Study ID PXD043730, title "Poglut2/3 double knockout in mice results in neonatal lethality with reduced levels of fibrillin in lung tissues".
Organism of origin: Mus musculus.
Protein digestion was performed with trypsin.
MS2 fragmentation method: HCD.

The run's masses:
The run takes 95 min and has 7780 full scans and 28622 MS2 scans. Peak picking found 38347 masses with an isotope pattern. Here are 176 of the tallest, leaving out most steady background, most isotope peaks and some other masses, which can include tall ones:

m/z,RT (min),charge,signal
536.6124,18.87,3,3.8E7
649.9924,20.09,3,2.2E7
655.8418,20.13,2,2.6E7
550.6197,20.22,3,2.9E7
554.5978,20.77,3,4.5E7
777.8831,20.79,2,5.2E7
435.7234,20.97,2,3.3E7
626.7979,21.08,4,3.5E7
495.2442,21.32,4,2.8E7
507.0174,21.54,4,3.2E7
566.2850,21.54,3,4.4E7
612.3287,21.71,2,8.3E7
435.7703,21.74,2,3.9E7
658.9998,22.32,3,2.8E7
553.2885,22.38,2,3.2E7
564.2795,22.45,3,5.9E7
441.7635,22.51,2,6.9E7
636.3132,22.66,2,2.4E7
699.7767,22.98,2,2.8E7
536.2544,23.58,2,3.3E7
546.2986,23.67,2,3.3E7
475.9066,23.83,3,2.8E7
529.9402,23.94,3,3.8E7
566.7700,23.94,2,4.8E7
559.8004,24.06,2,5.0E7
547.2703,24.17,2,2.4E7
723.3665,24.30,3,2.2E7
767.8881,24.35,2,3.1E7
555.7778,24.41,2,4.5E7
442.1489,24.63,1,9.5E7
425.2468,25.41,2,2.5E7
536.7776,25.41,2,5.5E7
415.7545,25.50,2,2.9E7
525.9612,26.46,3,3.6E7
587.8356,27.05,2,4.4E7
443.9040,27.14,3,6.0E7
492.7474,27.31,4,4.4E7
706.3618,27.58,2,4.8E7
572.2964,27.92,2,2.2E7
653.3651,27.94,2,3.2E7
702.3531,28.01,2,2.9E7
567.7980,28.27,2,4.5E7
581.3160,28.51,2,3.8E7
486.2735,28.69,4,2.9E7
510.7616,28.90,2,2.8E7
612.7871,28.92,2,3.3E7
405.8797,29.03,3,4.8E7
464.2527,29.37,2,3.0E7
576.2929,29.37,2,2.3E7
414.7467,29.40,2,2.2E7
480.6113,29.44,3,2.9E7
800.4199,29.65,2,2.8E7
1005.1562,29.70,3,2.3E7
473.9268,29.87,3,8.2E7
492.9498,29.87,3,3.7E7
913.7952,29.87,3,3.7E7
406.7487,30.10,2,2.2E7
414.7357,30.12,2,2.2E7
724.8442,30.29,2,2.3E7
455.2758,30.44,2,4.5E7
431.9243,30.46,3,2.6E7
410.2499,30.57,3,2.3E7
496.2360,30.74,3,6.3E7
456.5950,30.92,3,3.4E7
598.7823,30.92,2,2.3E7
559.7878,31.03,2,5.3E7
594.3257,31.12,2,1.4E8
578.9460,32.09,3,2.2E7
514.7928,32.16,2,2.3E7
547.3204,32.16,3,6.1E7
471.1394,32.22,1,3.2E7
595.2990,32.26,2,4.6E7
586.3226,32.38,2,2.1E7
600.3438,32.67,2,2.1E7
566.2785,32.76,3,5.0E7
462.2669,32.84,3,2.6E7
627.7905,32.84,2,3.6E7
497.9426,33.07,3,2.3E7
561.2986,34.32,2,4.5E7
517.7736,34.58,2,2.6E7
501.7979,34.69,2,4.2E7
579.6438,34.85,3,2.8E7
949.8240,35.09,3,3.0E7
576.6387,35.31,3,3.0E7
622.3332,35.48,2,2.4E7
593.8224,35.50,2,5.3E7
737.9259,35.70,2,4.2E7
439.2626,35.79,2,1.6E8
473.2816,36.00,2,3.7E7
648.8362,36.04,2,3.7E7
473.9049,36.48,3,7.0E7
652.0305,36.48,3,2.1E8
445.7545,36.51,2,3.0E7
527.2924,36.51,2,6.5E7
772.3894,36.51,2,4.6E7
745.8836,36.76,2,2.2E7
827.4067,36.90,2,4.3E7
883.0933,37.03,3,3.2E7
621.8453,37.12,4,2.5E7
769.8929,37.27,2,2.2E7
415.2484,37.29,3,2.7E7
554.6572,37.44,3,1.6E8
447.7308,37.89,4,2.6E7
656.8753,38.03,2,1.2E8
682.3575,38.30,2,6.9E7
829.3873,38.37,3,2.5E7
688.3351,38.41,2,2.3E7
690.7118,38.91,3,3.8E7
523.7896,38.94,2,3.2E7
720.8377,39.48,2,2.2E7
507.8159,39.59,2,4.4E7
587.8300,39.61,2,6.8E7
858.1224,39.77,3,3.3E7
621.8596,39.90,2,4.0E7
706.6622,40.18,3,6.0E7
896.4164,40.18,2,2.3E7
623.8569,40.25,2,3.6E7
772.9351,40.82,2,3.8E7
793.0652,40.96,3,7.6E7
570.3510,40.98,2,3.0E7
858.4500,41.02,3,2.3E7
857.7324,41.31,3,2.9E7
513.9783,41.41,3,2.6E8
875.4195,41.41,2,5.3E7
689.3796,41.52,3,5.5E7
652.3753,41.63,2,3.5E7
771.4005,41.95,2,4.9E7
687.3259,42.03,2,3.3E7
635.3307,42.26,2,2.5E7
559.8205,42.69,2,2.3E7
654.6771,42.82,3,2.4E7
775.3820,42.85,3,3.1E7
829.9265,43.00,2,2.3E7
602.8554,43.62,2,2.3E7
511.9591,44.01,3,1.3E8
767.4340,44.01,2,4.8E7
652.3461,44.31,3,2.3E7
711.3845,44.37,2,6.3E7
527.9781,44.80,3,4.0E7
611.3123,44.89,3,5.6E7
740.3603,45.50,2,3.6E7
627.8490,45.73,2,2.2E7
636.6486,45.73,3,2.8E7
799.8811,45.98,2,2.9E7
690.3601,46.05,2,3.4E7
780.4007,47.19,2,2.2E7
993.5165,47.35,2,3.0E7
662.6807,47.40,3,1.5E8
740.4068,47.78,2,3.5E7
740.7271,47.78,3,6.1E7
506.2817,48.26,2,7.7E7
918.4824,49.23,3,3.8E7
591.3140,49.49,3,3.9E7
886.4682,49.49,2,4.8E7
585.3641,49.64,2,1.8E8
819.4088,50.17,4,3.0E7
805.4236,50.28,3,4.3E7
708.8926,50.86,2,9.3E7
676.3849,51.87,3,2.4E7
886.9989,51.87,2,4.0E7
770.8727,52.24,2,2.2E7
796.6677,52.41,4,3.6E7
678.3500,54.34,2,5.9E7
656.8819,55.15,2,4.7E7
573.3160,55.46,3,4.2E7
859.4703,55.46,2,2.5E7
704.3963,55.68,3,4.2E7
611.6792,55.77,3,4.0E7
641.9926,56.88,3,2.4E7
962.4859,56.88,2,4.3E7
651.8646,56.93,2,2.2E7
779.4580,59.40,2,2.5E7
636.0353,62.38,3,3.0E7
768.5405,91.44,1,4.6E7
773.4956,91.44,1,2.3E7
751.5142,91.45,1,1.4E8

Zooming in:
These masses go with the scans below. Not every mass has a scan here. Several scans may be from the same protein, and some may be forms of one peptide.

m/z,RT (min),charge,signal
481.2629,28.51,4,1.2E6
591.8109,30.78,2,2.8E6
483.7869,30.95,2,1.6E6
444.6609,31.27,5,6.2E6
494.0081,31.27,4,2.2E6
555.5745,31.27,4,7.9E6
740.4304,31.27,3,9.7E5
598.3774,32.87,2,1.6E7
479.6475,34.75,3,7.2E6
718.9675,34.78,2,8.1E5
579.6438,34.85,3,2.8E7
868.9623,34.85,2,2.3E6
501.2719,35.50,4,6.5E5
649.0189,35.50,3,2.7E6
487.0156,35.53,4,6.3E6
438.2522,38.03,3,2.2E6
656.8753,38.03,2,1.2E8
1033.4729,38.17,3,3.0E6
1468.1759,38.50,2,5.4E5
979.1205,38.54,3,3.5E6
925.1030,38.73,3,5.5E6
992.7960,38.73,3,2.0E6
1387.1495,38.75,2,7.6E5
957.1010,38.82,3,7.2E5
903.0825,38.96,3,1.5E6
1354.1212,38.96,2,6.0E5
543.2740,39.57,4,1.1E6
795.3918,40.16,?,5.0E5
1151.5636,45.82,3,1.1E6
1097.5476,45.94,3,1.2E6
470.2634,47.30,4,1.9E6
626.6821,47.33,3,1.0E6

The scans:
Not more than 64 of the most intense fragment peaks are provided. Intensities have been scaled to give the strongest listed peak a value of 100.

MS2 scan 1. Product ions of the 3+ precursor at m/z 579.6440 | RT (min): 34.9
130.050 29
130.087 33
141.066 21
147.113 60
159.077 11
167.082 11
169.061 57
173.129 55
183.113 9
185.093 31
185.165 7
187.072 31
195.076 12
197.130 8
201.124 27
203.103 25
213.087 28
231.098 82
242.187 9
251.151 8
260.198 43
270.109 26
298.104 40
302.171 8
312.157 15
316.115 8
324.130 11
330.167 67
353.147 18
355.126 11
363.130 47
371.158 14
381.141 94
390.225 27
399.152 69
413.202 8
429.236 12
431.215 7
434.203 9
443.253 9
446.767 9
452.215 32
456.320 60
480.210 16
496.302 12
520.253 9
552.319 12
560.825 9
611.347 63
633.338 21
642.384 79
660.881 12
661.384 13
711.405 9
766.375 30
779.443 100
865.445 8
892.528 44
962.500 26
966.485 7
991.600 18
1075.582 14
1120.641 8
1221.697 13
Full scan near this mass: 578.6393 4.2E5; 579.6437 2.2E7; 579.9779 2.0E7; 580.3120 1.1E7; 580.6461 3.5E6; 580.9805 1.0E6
Best match: EGETVTEVIHGEPVIK
Match probability: 99%
From: Periostin (Postn, Q62009)
Identified fragments: y1-NH3 130.087, y1 147.113, a2 159.077, b2-H2O 169.061, TV-CO internal 173.129, TV-H2O internal 183.113, b2 187.072, PV internal 197.130, TV internal 201.124, ET-CO internal 203.103, ET-H2O internal 213.087, ET internal 231.098, y2-H2O 242.187, IH internal 251.151, y2 260.198, b3-H2O 298.104, TVT internal 302.171, ETV-H2O internal 312.157, b3 316.115, HGE internal 324.130, ETV internal 330.167, y7++ 390.225, b4-H2O 399.152, VTEV internal 429.236, ETVT internal 431.215, TEVI internal 443.253, y8++ 446.767, y4 456.320, y9++ 496.302, y10++ 560.825, y11++ 611.347, y6 642.384, y12++ 660.881, y12++ 13C 661.384, y13++ 711.405, y7 779.443, y8 892.528, y9 991.600, y10 1120.641, y11 1221.697

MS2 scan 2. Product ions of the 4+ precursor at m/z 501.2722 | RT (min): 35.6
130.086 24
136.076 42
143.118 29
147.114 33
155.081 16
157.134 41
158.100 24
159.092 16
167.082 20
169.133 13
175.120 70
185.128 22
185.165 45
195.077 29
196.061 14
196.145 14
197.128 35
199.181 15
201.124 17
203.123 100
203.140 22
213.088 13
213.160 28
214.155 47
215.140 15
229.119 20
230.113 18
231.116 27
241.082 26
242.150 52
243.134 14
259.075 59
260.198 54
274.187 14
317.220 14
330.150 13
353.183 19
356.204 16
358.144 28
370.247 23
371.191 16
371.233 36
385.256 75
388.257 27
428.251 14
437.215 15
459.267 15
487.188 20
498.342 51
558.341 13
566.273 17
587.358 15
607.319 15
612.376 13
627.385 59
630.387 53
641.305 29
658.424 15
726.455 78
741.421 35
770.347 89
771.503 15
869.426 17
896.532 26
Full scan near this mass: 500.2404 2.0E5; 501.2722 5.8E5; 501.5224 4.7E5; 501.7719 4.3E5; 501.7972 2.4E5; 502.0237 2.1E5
Best match: unassigned

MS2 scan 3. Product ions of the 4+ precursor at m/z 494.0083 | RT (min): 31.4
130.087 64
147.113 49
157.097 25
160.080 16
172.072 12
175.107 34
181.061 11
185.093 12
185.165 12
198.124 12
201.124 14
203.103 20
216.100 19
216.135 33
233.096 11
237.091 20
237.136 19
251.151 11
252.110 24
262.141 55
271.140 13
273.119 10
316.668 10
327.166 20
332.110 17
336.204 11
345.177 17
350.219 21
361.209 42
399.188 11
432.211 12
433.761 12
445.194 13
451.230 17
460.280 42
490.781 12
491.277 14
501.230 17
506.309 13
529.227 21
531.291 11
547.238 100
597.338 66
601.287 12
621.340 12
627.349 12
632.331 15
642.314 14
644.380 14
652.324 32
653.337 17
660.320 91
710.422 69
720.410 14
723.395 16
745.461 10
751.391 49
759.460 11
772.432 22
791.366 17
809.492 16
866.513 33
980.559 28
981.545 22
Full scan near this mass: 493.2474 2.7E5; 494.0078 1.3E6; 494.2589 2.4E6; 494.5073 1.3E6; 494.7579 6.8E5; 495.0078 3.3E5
Best match: SKESDIMTTNGVIHVVDK
Match probability: 99%
From: Periostin (Postn, Q62009)
Identified fragments: y1-NH3 130.087, y1 147.113, GV internal 157.097, NG internal 172.072, TT-CO internal 175.107, TT-H2O internal 185.093, b2-H2O 198.124, TT internal 203.103, TN internal 216.100, b2 216.135, MT internal 233.096, HV internal 237.136, IH internal 251.151, y2 262.141, NGV internal 271.140, TNG internal 273.119, b3-H2O 327.166, ESD internal 332.110, HVV internal 336.204, b3 345.177, VIH internal 350.219, y3 361.209, b4 432.211, y8++ 433.761, ESDI internal 445.194, HVVD internal 451.230, y4 460.280, y9++ 490.781, b5-H2O 529.227, b5 547.238, y5 597.338, a6 632.331, b6-H2O 642.314, b6 660.320, y6 710.422, b7 791.366, y7 809.492, y8 866.513, y9 980.559

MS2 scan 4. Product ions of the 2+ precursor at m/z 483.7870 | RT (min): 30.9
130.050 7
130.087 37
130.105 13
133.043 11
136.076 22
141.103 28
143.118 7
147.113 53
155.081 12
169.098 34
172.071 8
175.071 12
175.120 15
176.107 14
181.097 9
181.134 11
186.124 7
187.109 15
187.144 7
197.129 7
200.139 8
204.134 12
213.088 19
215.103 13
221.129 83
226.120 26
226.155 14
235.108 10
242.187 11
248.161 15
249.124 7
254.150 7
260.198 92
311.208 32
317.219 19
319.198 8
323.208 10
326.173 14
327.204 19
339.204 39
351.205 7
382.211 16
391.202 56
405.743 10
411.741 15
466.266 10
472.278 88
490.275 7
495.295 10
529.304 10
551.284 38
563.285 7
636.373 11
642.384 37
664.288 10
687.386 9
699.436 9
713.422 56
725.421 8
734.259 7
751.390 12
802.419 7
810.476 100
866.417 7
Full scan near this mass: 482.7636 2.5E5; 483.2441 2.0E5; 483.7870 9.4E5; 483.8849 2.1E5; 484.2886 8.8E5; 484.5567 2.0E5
Best match: QVPLTPSPK
Match probability: 45%
From: Nascent polypeptide-associated complex subunit alpha, muscle-specific form (Naca, P70670), if the peptide is right
Identified fragments: y1-NH3 130.087, y1 147.113, a2 200.139, y2-H2O 226.155, y5 529.304, b6 636.373, y6 642.384

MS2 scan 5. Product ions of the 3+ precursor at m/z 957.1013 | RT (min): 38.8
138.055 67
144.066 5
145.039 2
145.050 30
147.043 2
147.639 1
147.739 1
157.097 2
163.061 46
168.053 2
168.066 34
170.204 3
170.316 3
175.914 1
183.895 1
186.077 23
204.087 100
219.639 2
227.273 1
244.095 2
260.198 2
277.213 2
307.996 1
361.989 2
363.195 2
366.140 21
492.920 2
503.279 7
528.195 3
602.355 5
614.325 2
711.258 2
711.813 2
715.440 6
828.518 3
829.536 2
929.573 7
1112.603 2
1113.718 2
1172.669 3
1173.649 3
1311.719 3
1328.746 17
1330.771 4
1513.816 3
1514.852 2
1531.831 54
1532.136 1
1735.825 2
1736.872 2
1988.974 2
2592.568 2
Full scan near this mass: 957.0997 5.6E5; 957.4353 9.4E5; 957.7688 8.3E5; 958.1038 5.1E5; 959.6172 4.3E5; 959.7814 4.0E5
Best match: GVN[+1540.5285]ETLLVNELK
Match probability: 90%
From: Periostin (Postn, Q62009)
Identified fragments: ox HexNAc fragment 138.055, ox HexNAc fragment 144.066, b2 157.097, ox HexNAc-2H2O 168.066, ox HexNAc-H2O 186.077, ox HexNAc 204.087, NE internal 244.095, y2 260.198, ox HexHexNAc 366.140, y4 503.279, ox Hex2HexNAc 528.195, y5 602.355, b6 614.325, y6 715.440, y7 828.518, y8 929.573, y10 1172.669, Y0 1328.746, Y1 1531.831

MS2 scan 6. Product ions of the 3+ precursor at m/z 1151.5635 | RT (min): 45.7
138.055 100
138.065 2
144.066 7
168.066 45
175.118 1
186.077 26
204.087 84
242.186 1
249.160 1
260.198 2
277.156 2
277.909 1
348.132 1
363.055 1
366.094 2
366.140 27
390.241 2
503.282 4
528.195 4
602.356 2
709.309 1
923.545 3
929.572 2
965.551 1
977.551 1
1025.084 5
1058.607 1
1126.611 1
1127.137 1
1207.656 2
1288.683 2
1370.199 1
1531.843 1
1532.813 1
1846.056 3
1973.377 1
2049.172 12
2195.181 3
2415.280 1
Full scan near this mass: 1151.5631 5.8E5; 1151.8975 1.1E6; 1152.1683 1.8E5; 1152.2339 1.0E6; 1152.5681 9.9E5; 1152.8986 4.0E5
Best match: IYLKGVN[+1606.5867]ETLLVNELK
Match probability: 90%
From: Periostin (Postn, Q62009)
Identified fragments: ox HexNAc fragment 138.055, ox HexNAc fragment 144.066, ox HexNAc-2H2O 168.066, ox HexNAc-H2O 186.077, ox HexNAc 204.087, y2-H2O 242.186, a2 249.160, y2 260.198, b2 277.156, ox HexHexNAc 366.140, b3 390.241, y4 503.282, ox Hex2HexNAc 528.195, y5 602.356, Y0++ 923.545, y8 929.572, Y1++ 1025.084, y9 1058.607, Y3++ 1207.656, Y4++ 1288.683, Y1 2049.172

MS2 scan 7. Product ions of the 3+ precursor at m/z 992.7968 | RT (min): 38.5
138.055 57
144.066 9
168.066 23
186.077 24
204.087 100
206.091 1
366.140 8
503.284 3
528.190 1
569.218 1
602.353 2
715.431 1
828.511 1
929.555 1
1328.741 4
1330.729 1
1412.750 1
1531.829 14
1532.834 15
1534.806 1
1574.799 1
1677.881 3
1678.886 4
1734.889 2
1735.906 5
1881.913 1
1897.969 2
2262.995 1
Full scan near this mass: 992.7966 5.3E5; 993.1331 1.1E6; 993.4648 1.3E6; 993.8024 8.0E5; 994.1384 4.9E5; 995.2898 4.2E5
Best match: GVN[+1647.6132]ETLLVNELK
Match probability: 90%
From: Periostin (Postn, Q62009)
Identified fragments: ox HexNAc fragment 138.055, ox HexNAc fragment 144.066, ox HexNAc-2H2O 168.066, ox HexNAc-H2O 186.077, ox HexNAc 204.087, ox HexHexNAc 366.140, y4 503.284, ox Hex2HexNAc 528.190, y5 602.353, y6 715.431, y7 828.511, y8 929.555, Y0 1328.741, Y1 1531.829, Y1 13C 1532.834, Y1+Fuc 1677.881, Y1+Fuc 13C 1678.886, Y2 1734.889, Y2 13C 1735.906

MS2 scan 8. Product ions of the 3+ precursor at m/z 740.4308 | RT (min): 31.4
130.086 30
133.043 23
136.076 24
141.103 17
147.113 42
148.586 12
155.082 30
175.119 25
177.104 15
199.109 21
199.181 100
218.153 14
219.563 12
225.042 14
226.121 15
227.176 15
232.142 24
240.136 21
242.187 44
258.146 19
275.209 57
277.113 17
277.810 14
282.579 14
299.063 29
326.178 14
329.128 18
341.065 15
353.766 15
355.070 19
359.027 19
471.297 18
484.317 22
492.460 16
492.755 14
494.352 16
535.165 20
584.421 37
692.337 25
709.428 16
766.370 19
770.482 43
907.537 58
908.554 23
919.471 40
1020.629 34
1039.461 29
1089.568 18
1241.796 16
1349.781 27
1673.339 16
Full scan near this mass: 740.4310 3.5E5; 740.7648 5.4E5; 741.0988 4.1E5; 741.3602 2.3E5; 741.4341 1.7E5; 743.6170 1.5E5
Best match: LIKEGETVTEVIHGEPVIKK
Match probability: 90%
From: Periostin (Postn, Q62009)
Identified fragments: y1-NH3 130.086, y1 147.113, a2 199.181, b2 227.176, y2 275.209, b4 484.317, y5 584.421, y7 770.482, y8 907.537, y9 1020.629, y12 1349.781

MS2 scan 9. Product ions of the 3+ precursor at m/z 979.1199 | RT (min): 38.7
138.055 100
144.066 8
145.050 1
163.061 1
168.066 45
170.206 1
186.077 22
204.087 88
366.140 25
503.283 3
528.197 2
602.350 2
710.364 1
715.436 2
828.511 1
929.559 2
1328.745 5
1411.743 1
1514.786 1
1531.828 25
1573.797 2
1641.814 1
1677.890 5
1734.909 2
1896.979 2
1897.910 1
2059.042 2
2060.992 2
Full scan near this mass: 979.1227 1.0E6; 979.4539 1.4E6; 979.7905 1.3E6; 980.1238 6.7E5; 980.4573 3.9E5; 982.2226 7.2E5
Best match: GVN[+1606.5867]ETLLVNELK
Match probability: 90%
From: Periostin (Postn, Q62009)
Identified fragments: ox HexNAc fragment 138.055, ox HexNAc fragment 144.066, ox HexNAc-2H2O 168.066, ox HexNAc-H2O 186.077, ox HexNAc 204.087, ox HexHexNAc 366.140, y4 503.283, ox Hex2HexNAc 528.197, y5 602.350, b7-NH3 710.364, y6 715.436, y7 828.511, y8 929.559, Y0 1328.745, Y1 1531.828, Y1+Fuc 1677.890, Y2 1734.909, Y3 1896.979

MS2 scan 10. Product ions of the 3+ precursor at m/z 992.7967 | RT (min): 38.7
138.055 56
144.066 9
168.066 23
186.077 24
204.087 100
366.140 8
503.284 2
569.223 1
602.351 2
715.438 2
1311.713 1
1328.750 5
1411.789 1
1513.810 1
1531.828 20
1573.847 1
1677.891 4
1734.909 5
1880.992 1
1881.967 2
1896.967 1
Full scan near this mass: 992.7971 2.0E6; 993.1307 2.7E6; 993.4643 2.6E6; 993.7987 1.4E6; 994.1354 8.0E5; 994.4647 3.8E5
Best match: GVN[+1647.6132]ETLLVNELK
Match probability: 90%
From: Periostin (Postn, Q62009)
Identified fragments: ox HexNAc fragment 138.055, ox HexNAc fragment 144.066, ox HexNAc-2H2O 168.066, ox HexNAc-H2O 186.077, ox HexNAc 204.087, ox HexHexNAc 366.140, y4 503.284, y5 602.351, y6 715.438, Y0 1328.750, Y1 1531.828, Y1+Fuc 1677.891, Y2 1734.909, Y2+Fuc 1880.992, Y3 1896.967

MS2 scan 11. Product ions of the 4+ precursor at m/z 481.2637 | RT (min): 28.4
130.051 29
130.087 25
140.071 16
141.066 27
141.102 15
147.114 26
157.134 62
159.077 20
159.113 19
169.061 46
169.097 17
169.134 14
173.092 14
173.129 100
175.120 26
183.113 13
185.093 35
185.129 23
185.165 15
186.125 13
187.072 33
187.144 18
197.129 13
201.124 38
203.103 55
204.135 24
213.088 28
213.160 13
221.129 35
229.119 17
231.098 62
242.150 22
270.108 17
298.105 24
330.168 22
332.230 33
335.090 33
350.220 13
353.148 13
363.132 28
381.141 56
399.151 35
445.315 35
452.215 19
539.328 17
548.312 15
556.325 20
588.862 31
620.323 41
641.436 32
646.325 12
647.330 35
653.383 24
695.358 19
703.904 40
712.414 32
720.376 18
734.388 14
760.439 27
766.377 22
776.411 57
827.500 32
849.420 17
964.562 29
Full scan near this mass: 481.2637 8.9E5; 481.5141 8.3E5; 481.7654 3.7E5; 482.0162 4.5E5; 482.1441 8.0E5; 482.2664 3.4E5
Best match: EGETVTEVIHGEPVIK[+57.0215]K
Match probability: 45%
Could also be: EGETVTEVIHGEPVIKK[+57.0215] (confidence 30%)
The peaks do not settle the modification site.
From: Periostin (Postn, Q62009), if the peptide is right
Identified fragments, assuming the first: y1-NH3 130.087, y1 147.114, a2 159.077, b2-H2O 169.061, b2 187.072, b3-H2O 298.105, ETV internal 330.168, y2 332.230, VIH internal 350.220, b4-H2O 399.151, y3 445.315, y9++ 539.328, y10++ 588.862, y5 641.436, y11++ 653.383, y12++ 703.904, y7 827.500, y8 964.562

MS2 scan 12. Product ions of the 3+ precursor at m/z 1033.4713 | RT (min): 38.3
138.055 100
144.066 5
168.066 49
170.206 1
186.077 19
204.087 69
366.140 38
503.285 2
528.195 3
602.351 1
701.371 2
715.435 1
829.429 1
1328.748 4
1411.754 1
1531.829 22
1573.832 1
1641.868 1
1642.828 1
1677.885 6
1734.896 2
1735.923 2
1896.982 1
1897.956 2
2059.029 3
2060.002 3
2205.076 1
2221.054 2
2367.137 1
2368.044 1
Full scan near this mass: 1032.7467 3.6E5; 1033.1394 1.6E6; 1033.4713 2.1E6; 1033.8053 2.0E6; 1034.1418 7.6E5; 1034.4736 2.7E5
Best match: GVN[+1768.6395]ETLLVNELK isolated at M+1
Match probability: 90%
From: Periostin (Postn, Q62009)
Identified fragments: ox HexNAc fragment 138.055, ox HexNAc fragment 144.066, ox HexNAc-2H2O 168.066, ox HexNAc-H2O 186.077, ox HexNAc 204.087, ox HexHexNAc 366.140, y4 503.285, ox Hex2HexNAc 528.195, y5 602.351, y6 715.435, Y0 1328.748, Y1 1531.829, Y1+Fuc 1677.885, Y2 1734.896, Y3 1896.982, Y4 2059.029, Y5 2221.054

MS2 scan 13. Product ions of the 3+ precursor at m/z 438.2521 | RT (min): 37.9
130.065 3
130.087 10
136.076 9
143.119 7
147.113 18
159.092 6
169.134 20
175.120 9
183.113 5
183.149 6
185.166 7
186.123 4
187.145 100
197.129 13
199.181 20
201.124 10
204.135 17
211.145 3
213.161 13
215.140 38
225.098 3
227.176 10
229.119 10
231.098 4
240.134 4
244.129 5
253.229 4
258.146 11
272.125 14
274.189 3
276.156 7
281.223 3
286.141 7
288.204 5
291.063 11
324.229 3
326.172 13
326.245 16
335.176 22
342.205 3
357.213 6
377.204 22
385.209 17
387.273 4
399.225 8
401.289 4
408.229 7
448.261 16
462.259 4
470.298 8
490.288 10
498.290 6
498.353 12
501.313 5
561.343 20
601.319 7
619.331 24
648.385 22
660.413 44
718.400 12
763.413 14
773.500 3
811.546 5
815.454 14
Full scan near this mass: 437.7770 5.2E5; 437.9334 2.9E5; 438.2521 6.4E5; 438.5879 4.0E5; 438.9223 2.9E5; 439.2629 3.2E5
Best match: IIDGVPVEITEK
Match probability: 99%
From: Periostin (Postn, Q62009)
Identified fragments: y1-NH3 130.087, y1 147.113, a2 199.181, b2 227.176, y2-H2O 258.146, DGV internal 272.125, y2 276.156, IDG internal 286.141, PVE internal 326.172, b3 342.205, y3 377.204, IDGV internal 385.209, b4 399.225, y7++ 408.229, a5 470.298, y4 490.288, b5 498.290, y5-H2O 601.319, y5 619.331, y6 718.400, y7 815.454
Apparently also in the isolation window: TLVLLMGK, 2+, precursor 437.78. Ions: y2 204.135, b2 215.140, y3 335.176, y4 448.261, y5 561.343, y6 660.413, y7 773.500

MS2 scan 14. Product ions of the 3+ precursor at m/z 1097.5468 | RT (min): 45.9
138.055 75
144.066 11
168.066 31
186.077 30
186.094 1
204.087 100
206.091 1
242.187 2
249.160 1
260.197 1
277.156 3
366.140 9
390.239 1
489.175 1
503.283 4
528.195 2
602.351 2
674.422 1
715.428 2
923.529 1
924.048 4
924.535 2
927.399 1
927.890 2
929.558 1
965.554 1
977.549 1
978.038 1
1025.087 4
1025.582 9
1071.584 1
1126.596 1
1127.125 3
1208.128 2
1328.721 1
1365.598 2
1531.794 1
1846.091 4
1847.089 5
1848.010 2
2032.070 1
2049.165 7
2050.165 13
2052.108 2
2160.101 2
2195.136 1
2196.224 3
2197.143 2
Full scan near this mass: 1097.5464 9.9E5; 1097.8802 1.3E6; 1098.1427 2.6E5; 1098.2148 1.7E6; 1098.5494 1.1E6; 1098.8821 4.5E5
Best match: IYLKGVNETLLVNELK with an N-glycan of about 1445 Da, composition not settled
Match probability: 90%
From: Periostin (Postn, Q62009)
Identified fragments: ox HexNAc fragment 138.055, ox HexNAc fragment 144.066, ox HexNAc-2H2O 168.066, ox HexNAc-H2O 186.077, ox HexNAc 204.087, y2-H2O 242.187, a2 249.160, y2 260.197, b2 277.156, ox HexHexNAc 366.140, b3 390.239, y4 503.283, ox Hex2HexNAc 528.195, y5 602.351, b6 674.422, y6 715.428, Y0++ 923.529, y8 929.558, Y1++ 1025.087, Y1++ 13C 1025.582, y12 1328.721, Y0 1846.091, Y0 13C 1847.089, Y1 2049.165, Y1 13C 2050.165

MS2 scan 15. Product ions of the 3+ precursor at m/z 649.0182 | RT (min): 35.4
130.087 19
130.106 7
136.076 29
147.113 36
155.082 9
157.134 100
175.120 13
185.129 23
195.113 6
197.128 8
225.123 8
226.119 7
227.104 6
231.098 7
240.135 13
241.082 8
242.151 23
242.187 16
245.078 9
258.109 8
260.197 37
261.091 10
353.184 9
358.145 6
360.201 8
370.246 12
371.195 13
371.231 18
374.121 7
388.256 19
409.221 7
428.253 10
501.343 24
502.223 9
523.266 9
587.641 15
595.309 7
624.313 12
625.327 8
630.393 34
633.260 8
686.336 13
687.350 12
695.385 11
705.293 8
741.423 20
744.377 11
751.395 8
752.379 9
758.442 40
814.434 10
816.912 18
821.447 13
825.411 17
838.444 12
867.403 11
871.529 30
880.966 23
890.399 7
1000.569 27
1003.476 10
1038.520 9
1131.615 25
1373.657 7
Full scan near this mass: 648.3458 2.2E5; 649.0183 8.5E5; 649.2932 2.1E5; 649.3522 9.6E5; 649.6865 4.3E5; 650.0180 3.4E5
Best match: ALKDEEKMELQEIQLK
Match probability: 99%
From: Isoform 2 of Tropomyosin alpha-3 chain (Tpm3, P21107-2) (or a close relative)
Identified fragments: y1-NH3 130.087, y1 147.113, a2 157.134, b2 185.129, LQ internal 242.151, y2-H2O 242.187, DE internal 245.078, QE internal 258.109, y2 260.197, ME internal 261.091, ELQ-H2O internal 353.184, y3-H2O 370.246, ELQ internal 371.195, y3-NH3 371.231, DEE internal 374.121, y3 388.256, b4 428.253, y4 501.343, y14+++ 587.641, y5 630.393, b6 686.336, y6-NH3 741.423, y6 758.442, b7 814.434, y13++ 816.912, y7 871.529, y14++ 880.966, y8 1000.569, y9 1131.615

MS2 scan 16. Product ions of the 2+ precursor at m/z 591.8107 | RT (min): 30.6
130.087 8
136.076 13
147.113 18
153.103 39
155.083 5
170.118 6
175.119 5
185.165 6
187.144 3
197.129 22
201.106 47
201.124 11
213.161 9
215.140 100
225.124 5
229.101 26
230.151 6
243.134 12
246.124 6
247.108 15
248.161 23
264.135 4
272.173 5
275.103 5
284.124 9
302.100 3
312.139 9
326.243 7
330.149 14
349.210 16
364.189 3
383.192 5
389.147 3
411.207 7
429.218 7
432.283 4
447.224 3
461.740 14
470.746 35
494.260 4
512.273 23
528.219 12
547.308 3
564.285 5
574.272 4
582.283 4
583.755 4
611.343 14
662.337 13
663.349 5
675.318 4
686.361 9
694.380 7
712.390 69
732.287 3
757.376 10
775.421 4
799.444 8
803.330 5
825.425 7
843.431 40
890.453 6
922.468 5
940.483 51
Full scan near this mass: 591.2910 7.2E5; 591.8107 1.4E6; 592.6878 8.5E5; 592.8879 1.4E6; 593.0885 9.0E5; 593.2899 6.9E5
Best match: EIPMTVYTTK
Match probability: 99%
From: Periostin (Postn, Q62009)
Identified fragments: y1-NH3 130.087, Imm-Y 136.076, y1 147.113, PM-CO internal 201.106, TV internal 201.124, a2 215.140, b2-H2O 225.124, PM internal 229.101, y2-H2O 230.151, b2 243.134, y2 248.161, PMT-H2O internal 312.139, PMT internal 330.149, y3 349.210, TVY internal 364.189, PMTV internal 429.218, y8-H2O++ 461.740, y8++ 470.746, y4-H2O 494.260, y4 512.273, y5 611.343, y6-H2O 694.380, y6 712.390, y7-H2O 825.425, y7 843.431, y8-H2O 922.468, y8 940.483

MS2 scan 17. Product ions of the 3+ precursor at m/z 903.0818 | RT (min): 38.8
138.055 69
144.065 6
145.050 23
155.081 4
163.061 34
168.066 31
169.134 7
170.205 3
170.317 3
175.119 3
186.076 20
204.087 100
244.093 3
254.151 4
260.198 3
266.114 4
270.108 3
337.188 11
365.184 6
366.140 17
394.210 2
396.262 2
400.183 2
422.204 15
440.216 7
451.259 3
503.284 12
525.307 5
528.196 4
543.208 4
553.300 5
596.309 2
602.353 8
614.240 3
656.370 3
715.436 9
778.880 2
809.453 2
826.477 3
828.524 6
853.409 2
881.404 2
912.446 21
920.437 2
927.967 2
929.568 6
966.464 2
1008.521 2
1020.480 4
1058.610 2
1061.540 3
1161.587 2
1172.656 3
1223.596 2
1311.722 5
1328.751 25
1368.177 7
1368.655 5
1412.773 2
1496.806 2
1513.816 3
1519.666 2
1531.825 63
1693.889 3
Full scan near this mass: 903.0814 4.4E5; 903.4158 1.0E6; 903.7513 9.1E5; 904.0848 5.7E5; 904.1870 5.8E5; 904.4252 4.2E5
Best match: GVN[+1378.4757]ETLLVNELK
Match probability: 90%
From: Periostin (Postn, Q62009)
Identified fragments: ox HexNAc fragment 138.055, ox HexNAc fragment 144.065, ox HexNAc-2H2O 168.066, ox HexNAc-H2O 186.076, ox HexNAc 204.087, NE internal 244.093, y2 260.198, ox HexHexNAc 366.140, b4 400.183, y4 503.284, ox Hex2HexNAc 528.196, b6-H2O 596.309, y5 602.353, y6 715.436, b8 826.477, y7 828.524, y8 929.568, y9 1058.610, y10 1172.656, Y0 1328.751, Y1 1531.825

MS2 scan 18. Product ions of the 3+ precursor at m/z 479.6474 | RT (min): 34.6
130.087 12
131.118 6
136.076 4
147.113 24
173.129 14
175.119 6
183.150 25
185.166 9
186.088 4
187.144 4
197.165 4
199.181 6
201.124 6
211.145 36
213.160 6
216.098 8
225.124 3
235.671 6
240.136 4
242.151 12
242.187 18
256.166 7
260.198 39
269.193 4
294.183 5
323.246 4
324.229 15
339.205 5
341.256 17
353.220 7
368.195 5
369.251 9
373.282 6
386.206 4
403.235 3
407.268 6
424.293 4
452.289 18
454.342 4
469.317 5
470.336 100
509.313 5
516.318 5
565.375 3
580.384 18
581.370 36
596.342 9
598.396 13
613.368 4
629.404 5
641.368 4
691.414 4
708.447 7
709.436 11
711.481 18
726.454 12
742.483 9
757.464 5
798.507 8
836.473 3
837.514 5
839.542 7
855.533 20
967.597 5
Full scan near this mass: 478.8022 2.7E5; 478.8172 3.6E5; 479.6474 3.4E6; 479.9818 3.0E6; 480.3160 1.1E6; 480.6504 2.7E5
Best match: IKVIQGSLQPIIK
Match probability: 99%
From: Periostin (Postn, Q62009)
Identified fragments: y1-NH3 130.087, y1 147.113, SL-CO internal 173.129, PI-CO internal 183.150, VI-CO internal 185.166, QG internal 186.088, y3++ 187.144, SL internal 201.124, PI internal 211.145, VI internal 213.160, y4++ 235.671, IQ internal 242.151, b2 242.187, y2 260.198, b3-H2O 323.246, b3-NH3 324.229, LQP internal 339.205, b3 341.256, y3 373.282, IQGS internal 386.206, LQPI internal 452.289, b4 454.342, KVIQ internal 469.317, y4 470.336, b5-NH3 565.375, y5-NH3 581.370, y5 598.396, b7-H2O 708.447, y6 711.481, b7 726.454, y7 798.507, y8-H2O 837.514, b8 839.542, y8 855.533, b9 967.597

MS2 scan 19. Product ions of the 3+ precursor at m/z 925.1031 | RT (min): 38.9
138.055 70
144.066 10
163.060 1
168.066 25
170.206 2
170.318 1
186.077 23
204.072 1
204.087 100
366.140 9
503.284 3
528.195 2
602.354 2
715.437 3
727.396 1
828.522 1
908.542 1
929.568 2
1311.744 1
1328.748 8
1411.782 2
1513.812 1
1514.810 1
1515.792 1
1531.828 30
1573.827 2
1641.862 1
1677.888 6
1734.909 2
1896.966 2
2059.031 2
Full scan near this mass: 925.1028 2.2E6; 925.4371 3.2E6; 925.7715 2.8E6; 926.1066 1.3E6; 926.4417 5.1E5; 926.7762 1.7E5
Best match: GVN[+1444.5339]ETLLVNELK
Match probability: 90%
From: Periostin (Postn, Q62009)
Identified fragments: ox HexNAc fragment 138.055, ox HexNAc fragment 144.066, ox HexNAc-2H2O 168.066, ox HexNAc-H2O 186.077, ox HexNAc 204.087, ox HexHexNAc 366.140, y4 503.284, ox Hex2HexNAc 528.195, y5 602.354, y6 715.437, b7 727.396, y7 828.522, y8 929.568, Y0 1328.748, Y1 1531.828, Y1+Fuc 1677.888, Y2 1734.909, Y3 1896.966, Y4 2059.031

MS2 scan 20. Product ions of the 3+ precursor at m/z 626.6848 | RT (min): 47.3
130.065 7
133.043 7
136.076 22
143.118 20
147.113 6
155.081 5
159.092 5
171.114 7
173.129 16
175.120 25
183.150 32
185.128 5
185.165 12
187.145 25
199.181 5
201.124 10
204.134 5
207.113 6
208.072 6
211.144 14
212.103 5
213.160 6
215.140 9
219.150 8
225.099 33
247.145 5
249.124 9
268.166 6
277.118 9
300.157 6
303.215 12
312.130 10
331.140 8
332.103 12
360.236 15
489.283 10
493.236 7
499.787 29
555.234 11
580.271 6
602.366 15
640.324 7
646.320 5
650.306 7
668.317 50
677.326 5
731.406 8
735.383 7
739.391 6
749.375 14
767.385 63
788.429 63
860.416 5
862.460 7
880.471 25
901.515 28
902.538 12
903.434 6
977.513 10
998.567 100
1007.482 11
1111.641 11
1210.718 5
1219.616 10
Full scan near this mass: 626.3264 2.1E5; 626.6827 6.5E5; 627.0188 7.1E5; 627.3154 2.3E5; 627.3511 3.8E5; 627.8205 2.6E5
Best match: SHSWGIVLPLGELEGKR
Match probability: 99%
From: Macrophage colony-stimulating factor 1 (Csf1, P07141)
Identified fragments: GI-CO internal 143.118, Imm-W 159.092, GI internal 171.114, y1 175.120, LP-CO internal 183.150, IV-CO internal 185.165, LP internal 211.144, IV internal 213.160, b2 225.099, PLG internal 268.166, LGE internal 300.157, y2 303.215, b3 312.130, SWG internal 331.140, y3 360.236, y4 489.283, y9++ 499.787, b5 555.234, y5 602.366, a6 640.324, b6-H2O 650.306, b6 668.317, y6 731.406, a7 739.391, b7-H2O 749.375, b7 767.385, y7 788.429, b8-H2O 862.460, b8 880.471, y8 901.515, y9 998.567, y10 1111.641, y11 1210.718

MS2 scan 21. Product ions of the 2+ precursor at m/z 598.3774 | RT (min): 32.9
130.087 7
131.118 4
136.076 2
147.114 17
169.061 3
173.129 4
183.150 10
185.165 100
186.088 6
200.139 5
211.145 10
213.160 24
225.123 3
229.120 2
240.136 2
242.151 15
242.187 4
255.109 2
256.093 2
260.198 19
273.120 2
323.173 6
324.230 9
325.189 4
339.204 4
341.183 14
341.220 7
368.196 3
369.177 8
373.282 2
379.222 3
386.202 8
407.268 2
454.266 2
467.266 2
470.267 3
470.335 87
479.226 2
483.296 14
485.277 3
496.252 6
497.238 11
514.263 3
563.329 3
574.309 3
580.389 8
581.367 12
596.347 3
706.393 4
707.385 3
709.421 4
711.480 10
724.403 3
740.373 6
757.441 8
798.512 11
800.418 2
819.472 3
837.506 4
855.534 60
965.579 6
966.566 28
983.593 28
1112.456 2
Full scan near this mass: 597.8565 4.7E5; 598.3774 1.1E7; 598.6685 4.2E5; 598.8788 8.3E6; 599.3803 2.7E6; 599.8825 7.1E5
Against scan 18, this peptide measures about 241.18 Da lighter. Recurring here: scan 18's y1, y2, y3, y4, y6, y7 and y8. Moved by the same mass: that scan's b4 to 213.160 (b2 here), b7 to 485.277 (b5 here).
Best match: VIQGSLQPIIK
Match probability: 99%
From: Periostin (Postn, Q62009)
Identified fragments: y1-NH3 130.087, y1 147.114, PI-CO internal 183.150, a2 185.165, QG internal 186.088, PI internal 211.145, b2 213.160, IQ internal 242.151, y2-H2O 242.187, QGS-H2O internal 255.109, y2 260.198, QGS internal 273.120, PII internal 324.230, LQP internal 339.204, b3 341.220, y3 373.282, IQGS internal 386.202, b5-H2O 467.266, y4 470.335, y9-H2O++ 483.296, b5 485.277, y5-NH3 581.367, y6 711.480, y7 798.512, y8 855.534, y9-H2O 965.579, y9-NH3 966.566, y9 983.593

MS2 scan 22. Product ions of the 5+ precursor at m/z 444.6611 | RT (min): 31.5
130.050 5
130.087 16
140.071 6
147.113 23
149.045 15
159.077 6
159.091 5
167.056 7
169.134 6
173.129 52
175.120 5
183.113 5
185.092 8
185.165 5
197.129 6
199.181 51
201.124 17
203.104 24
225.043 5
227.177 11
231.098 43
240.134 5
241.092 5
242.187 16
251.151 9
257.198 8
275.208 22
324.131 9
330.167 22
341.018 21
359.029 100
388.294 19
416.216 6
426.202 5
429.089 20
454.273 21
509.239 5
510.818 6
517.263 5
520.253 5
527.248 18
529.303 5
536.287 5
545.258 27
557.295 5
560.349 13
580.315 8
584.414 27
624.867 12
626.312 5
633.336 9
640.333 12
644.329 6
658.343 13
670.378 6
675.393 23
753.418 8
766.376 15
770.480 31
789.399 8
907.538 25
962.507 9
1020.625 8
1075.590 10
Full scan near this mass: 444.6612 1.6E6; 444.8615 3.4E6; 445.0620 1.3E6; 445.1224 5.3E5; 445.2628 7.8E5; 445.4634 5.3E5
Same neutral mass as scan 8, in a different charge state and at about the same time. The peaks in common include that scan's b2, y1, y2, y5, y7, y8 and y9.
Best match: LIKEGETVTEVIHGEPVIKK
Match probability: 99%
From: Periostin (Postn, Q62009)
Identified fragments: y1-NH3 130.087, y1 147.113, b3-H2O++ 169.134, a2 199.181, b2 227.177, y2-H2O 257.198, y2 275.208, HGE internal 324.131, ETV internal 330.167, y3 388.294, y8++ 454.273, y9++ 510.818, y10++ 560.349, y5 584.414, y11++ 624.867, b6 670.378, y12++ 675.393, b7-H2O 753.418, y7 770.480, y8 907.538, y9 1020.625

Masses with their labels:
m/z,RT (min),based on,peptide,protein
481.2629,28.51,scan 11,EGETVTEVIHGEPVIK[+57.0215]K (only a guess),"Postn, if the peptide is right"
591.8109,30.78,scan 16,EIPMTVYTTK,Postn
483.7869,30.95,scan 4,QVPLTPSPK (only a guess),"Naca, if the peptide is right"
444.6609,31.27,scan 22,LIKEGETVTEVIHGEPVIKK,Postn
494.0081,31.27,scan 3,SKESDIMTTNGVIHVVDK,Postn
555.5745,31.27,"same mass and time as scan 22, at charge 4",LIKEGETVTEVIHGEPVIKK,Postn
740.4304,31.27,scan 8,LIKEGETVTEVIHGEPVIKK,Postn
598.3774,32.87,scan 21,VIQGSLQPIIK,Postn
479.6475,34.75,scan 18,IKVIQGSLQPIIK,Postn
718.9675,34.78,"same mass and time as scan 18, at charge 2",IKVIQGSLQPIIK,Postn
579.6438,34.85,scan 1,EGETVTEVIHGEPVIK,Postn
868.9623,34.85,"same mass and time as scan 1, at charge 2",EGETVTEVIHGEPVIK,Postn
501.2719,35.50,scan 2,unlabelled,-
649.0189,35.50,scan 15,ALKDEEKMELQEIQLK,Tpm3 (or a close relative)
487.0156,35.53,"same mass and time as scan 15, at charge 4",ALKDEEKMELQEIQLK,Tpm3 (or a close relative)
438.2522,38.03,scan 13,IIDGVPVEITEK,Postn
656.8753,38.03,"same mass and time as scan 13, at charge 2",IIDGVPVEITEK,Postn
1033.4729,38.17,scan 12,GVN[+1768.6395]ETLLVNELK isolated at M+1,Postn
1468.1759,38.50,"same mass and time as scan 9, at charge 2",GVN[+1606.5867]ETLLVNELK,Postn
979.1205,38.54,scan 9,GVN[+1606.5867]ETLLVNELK,Postn
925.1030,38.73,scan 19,GVN[+1444.5339]ETLLVNELK,Postn
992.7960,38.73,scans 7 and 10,GVN[+1647.6132]ETLLVNELK,Postn
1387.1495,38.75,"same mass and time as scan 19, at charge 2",GVN[+1444.5339]ETLLVNELK,Postn
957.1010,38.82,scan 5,GVN[+1540.5285]ETLLVNELK,Postn
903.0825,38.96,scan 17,GVN[+1378.4757]ETLLVNELK,Postn
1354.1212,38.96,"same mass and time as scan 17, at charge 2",GVN[+1378.4757]ETLLVNELK,Postn
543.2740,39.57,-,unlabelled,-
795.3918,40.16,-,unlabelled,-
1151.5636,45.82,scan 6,IYLKGVN[+1606.5867]ETLLVNELK,Postn
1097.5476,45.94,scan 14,IYLKGVNETLLVNELK carrying about 1445 Da of N-glycan of unsettled composition,Postn
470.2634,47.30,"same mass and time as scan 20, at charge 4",SHSWGIVLPLGELEGKR,Csf1
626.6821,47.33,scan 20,SHSWGIVLPLGELEGKR,Csf1

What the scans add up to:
- Scans 1, 3, 5, 6, 7, 8, 9, 10, 12, 13, 14, 16, 17, 18, 19, 21 and 22: 9 peptides of Periostin (Postn, Q62009). These scans cover residues 595-628, 665-674, 684-696, 715-734 and 738-749 of its 838 residues. Scan 11 may belong here too.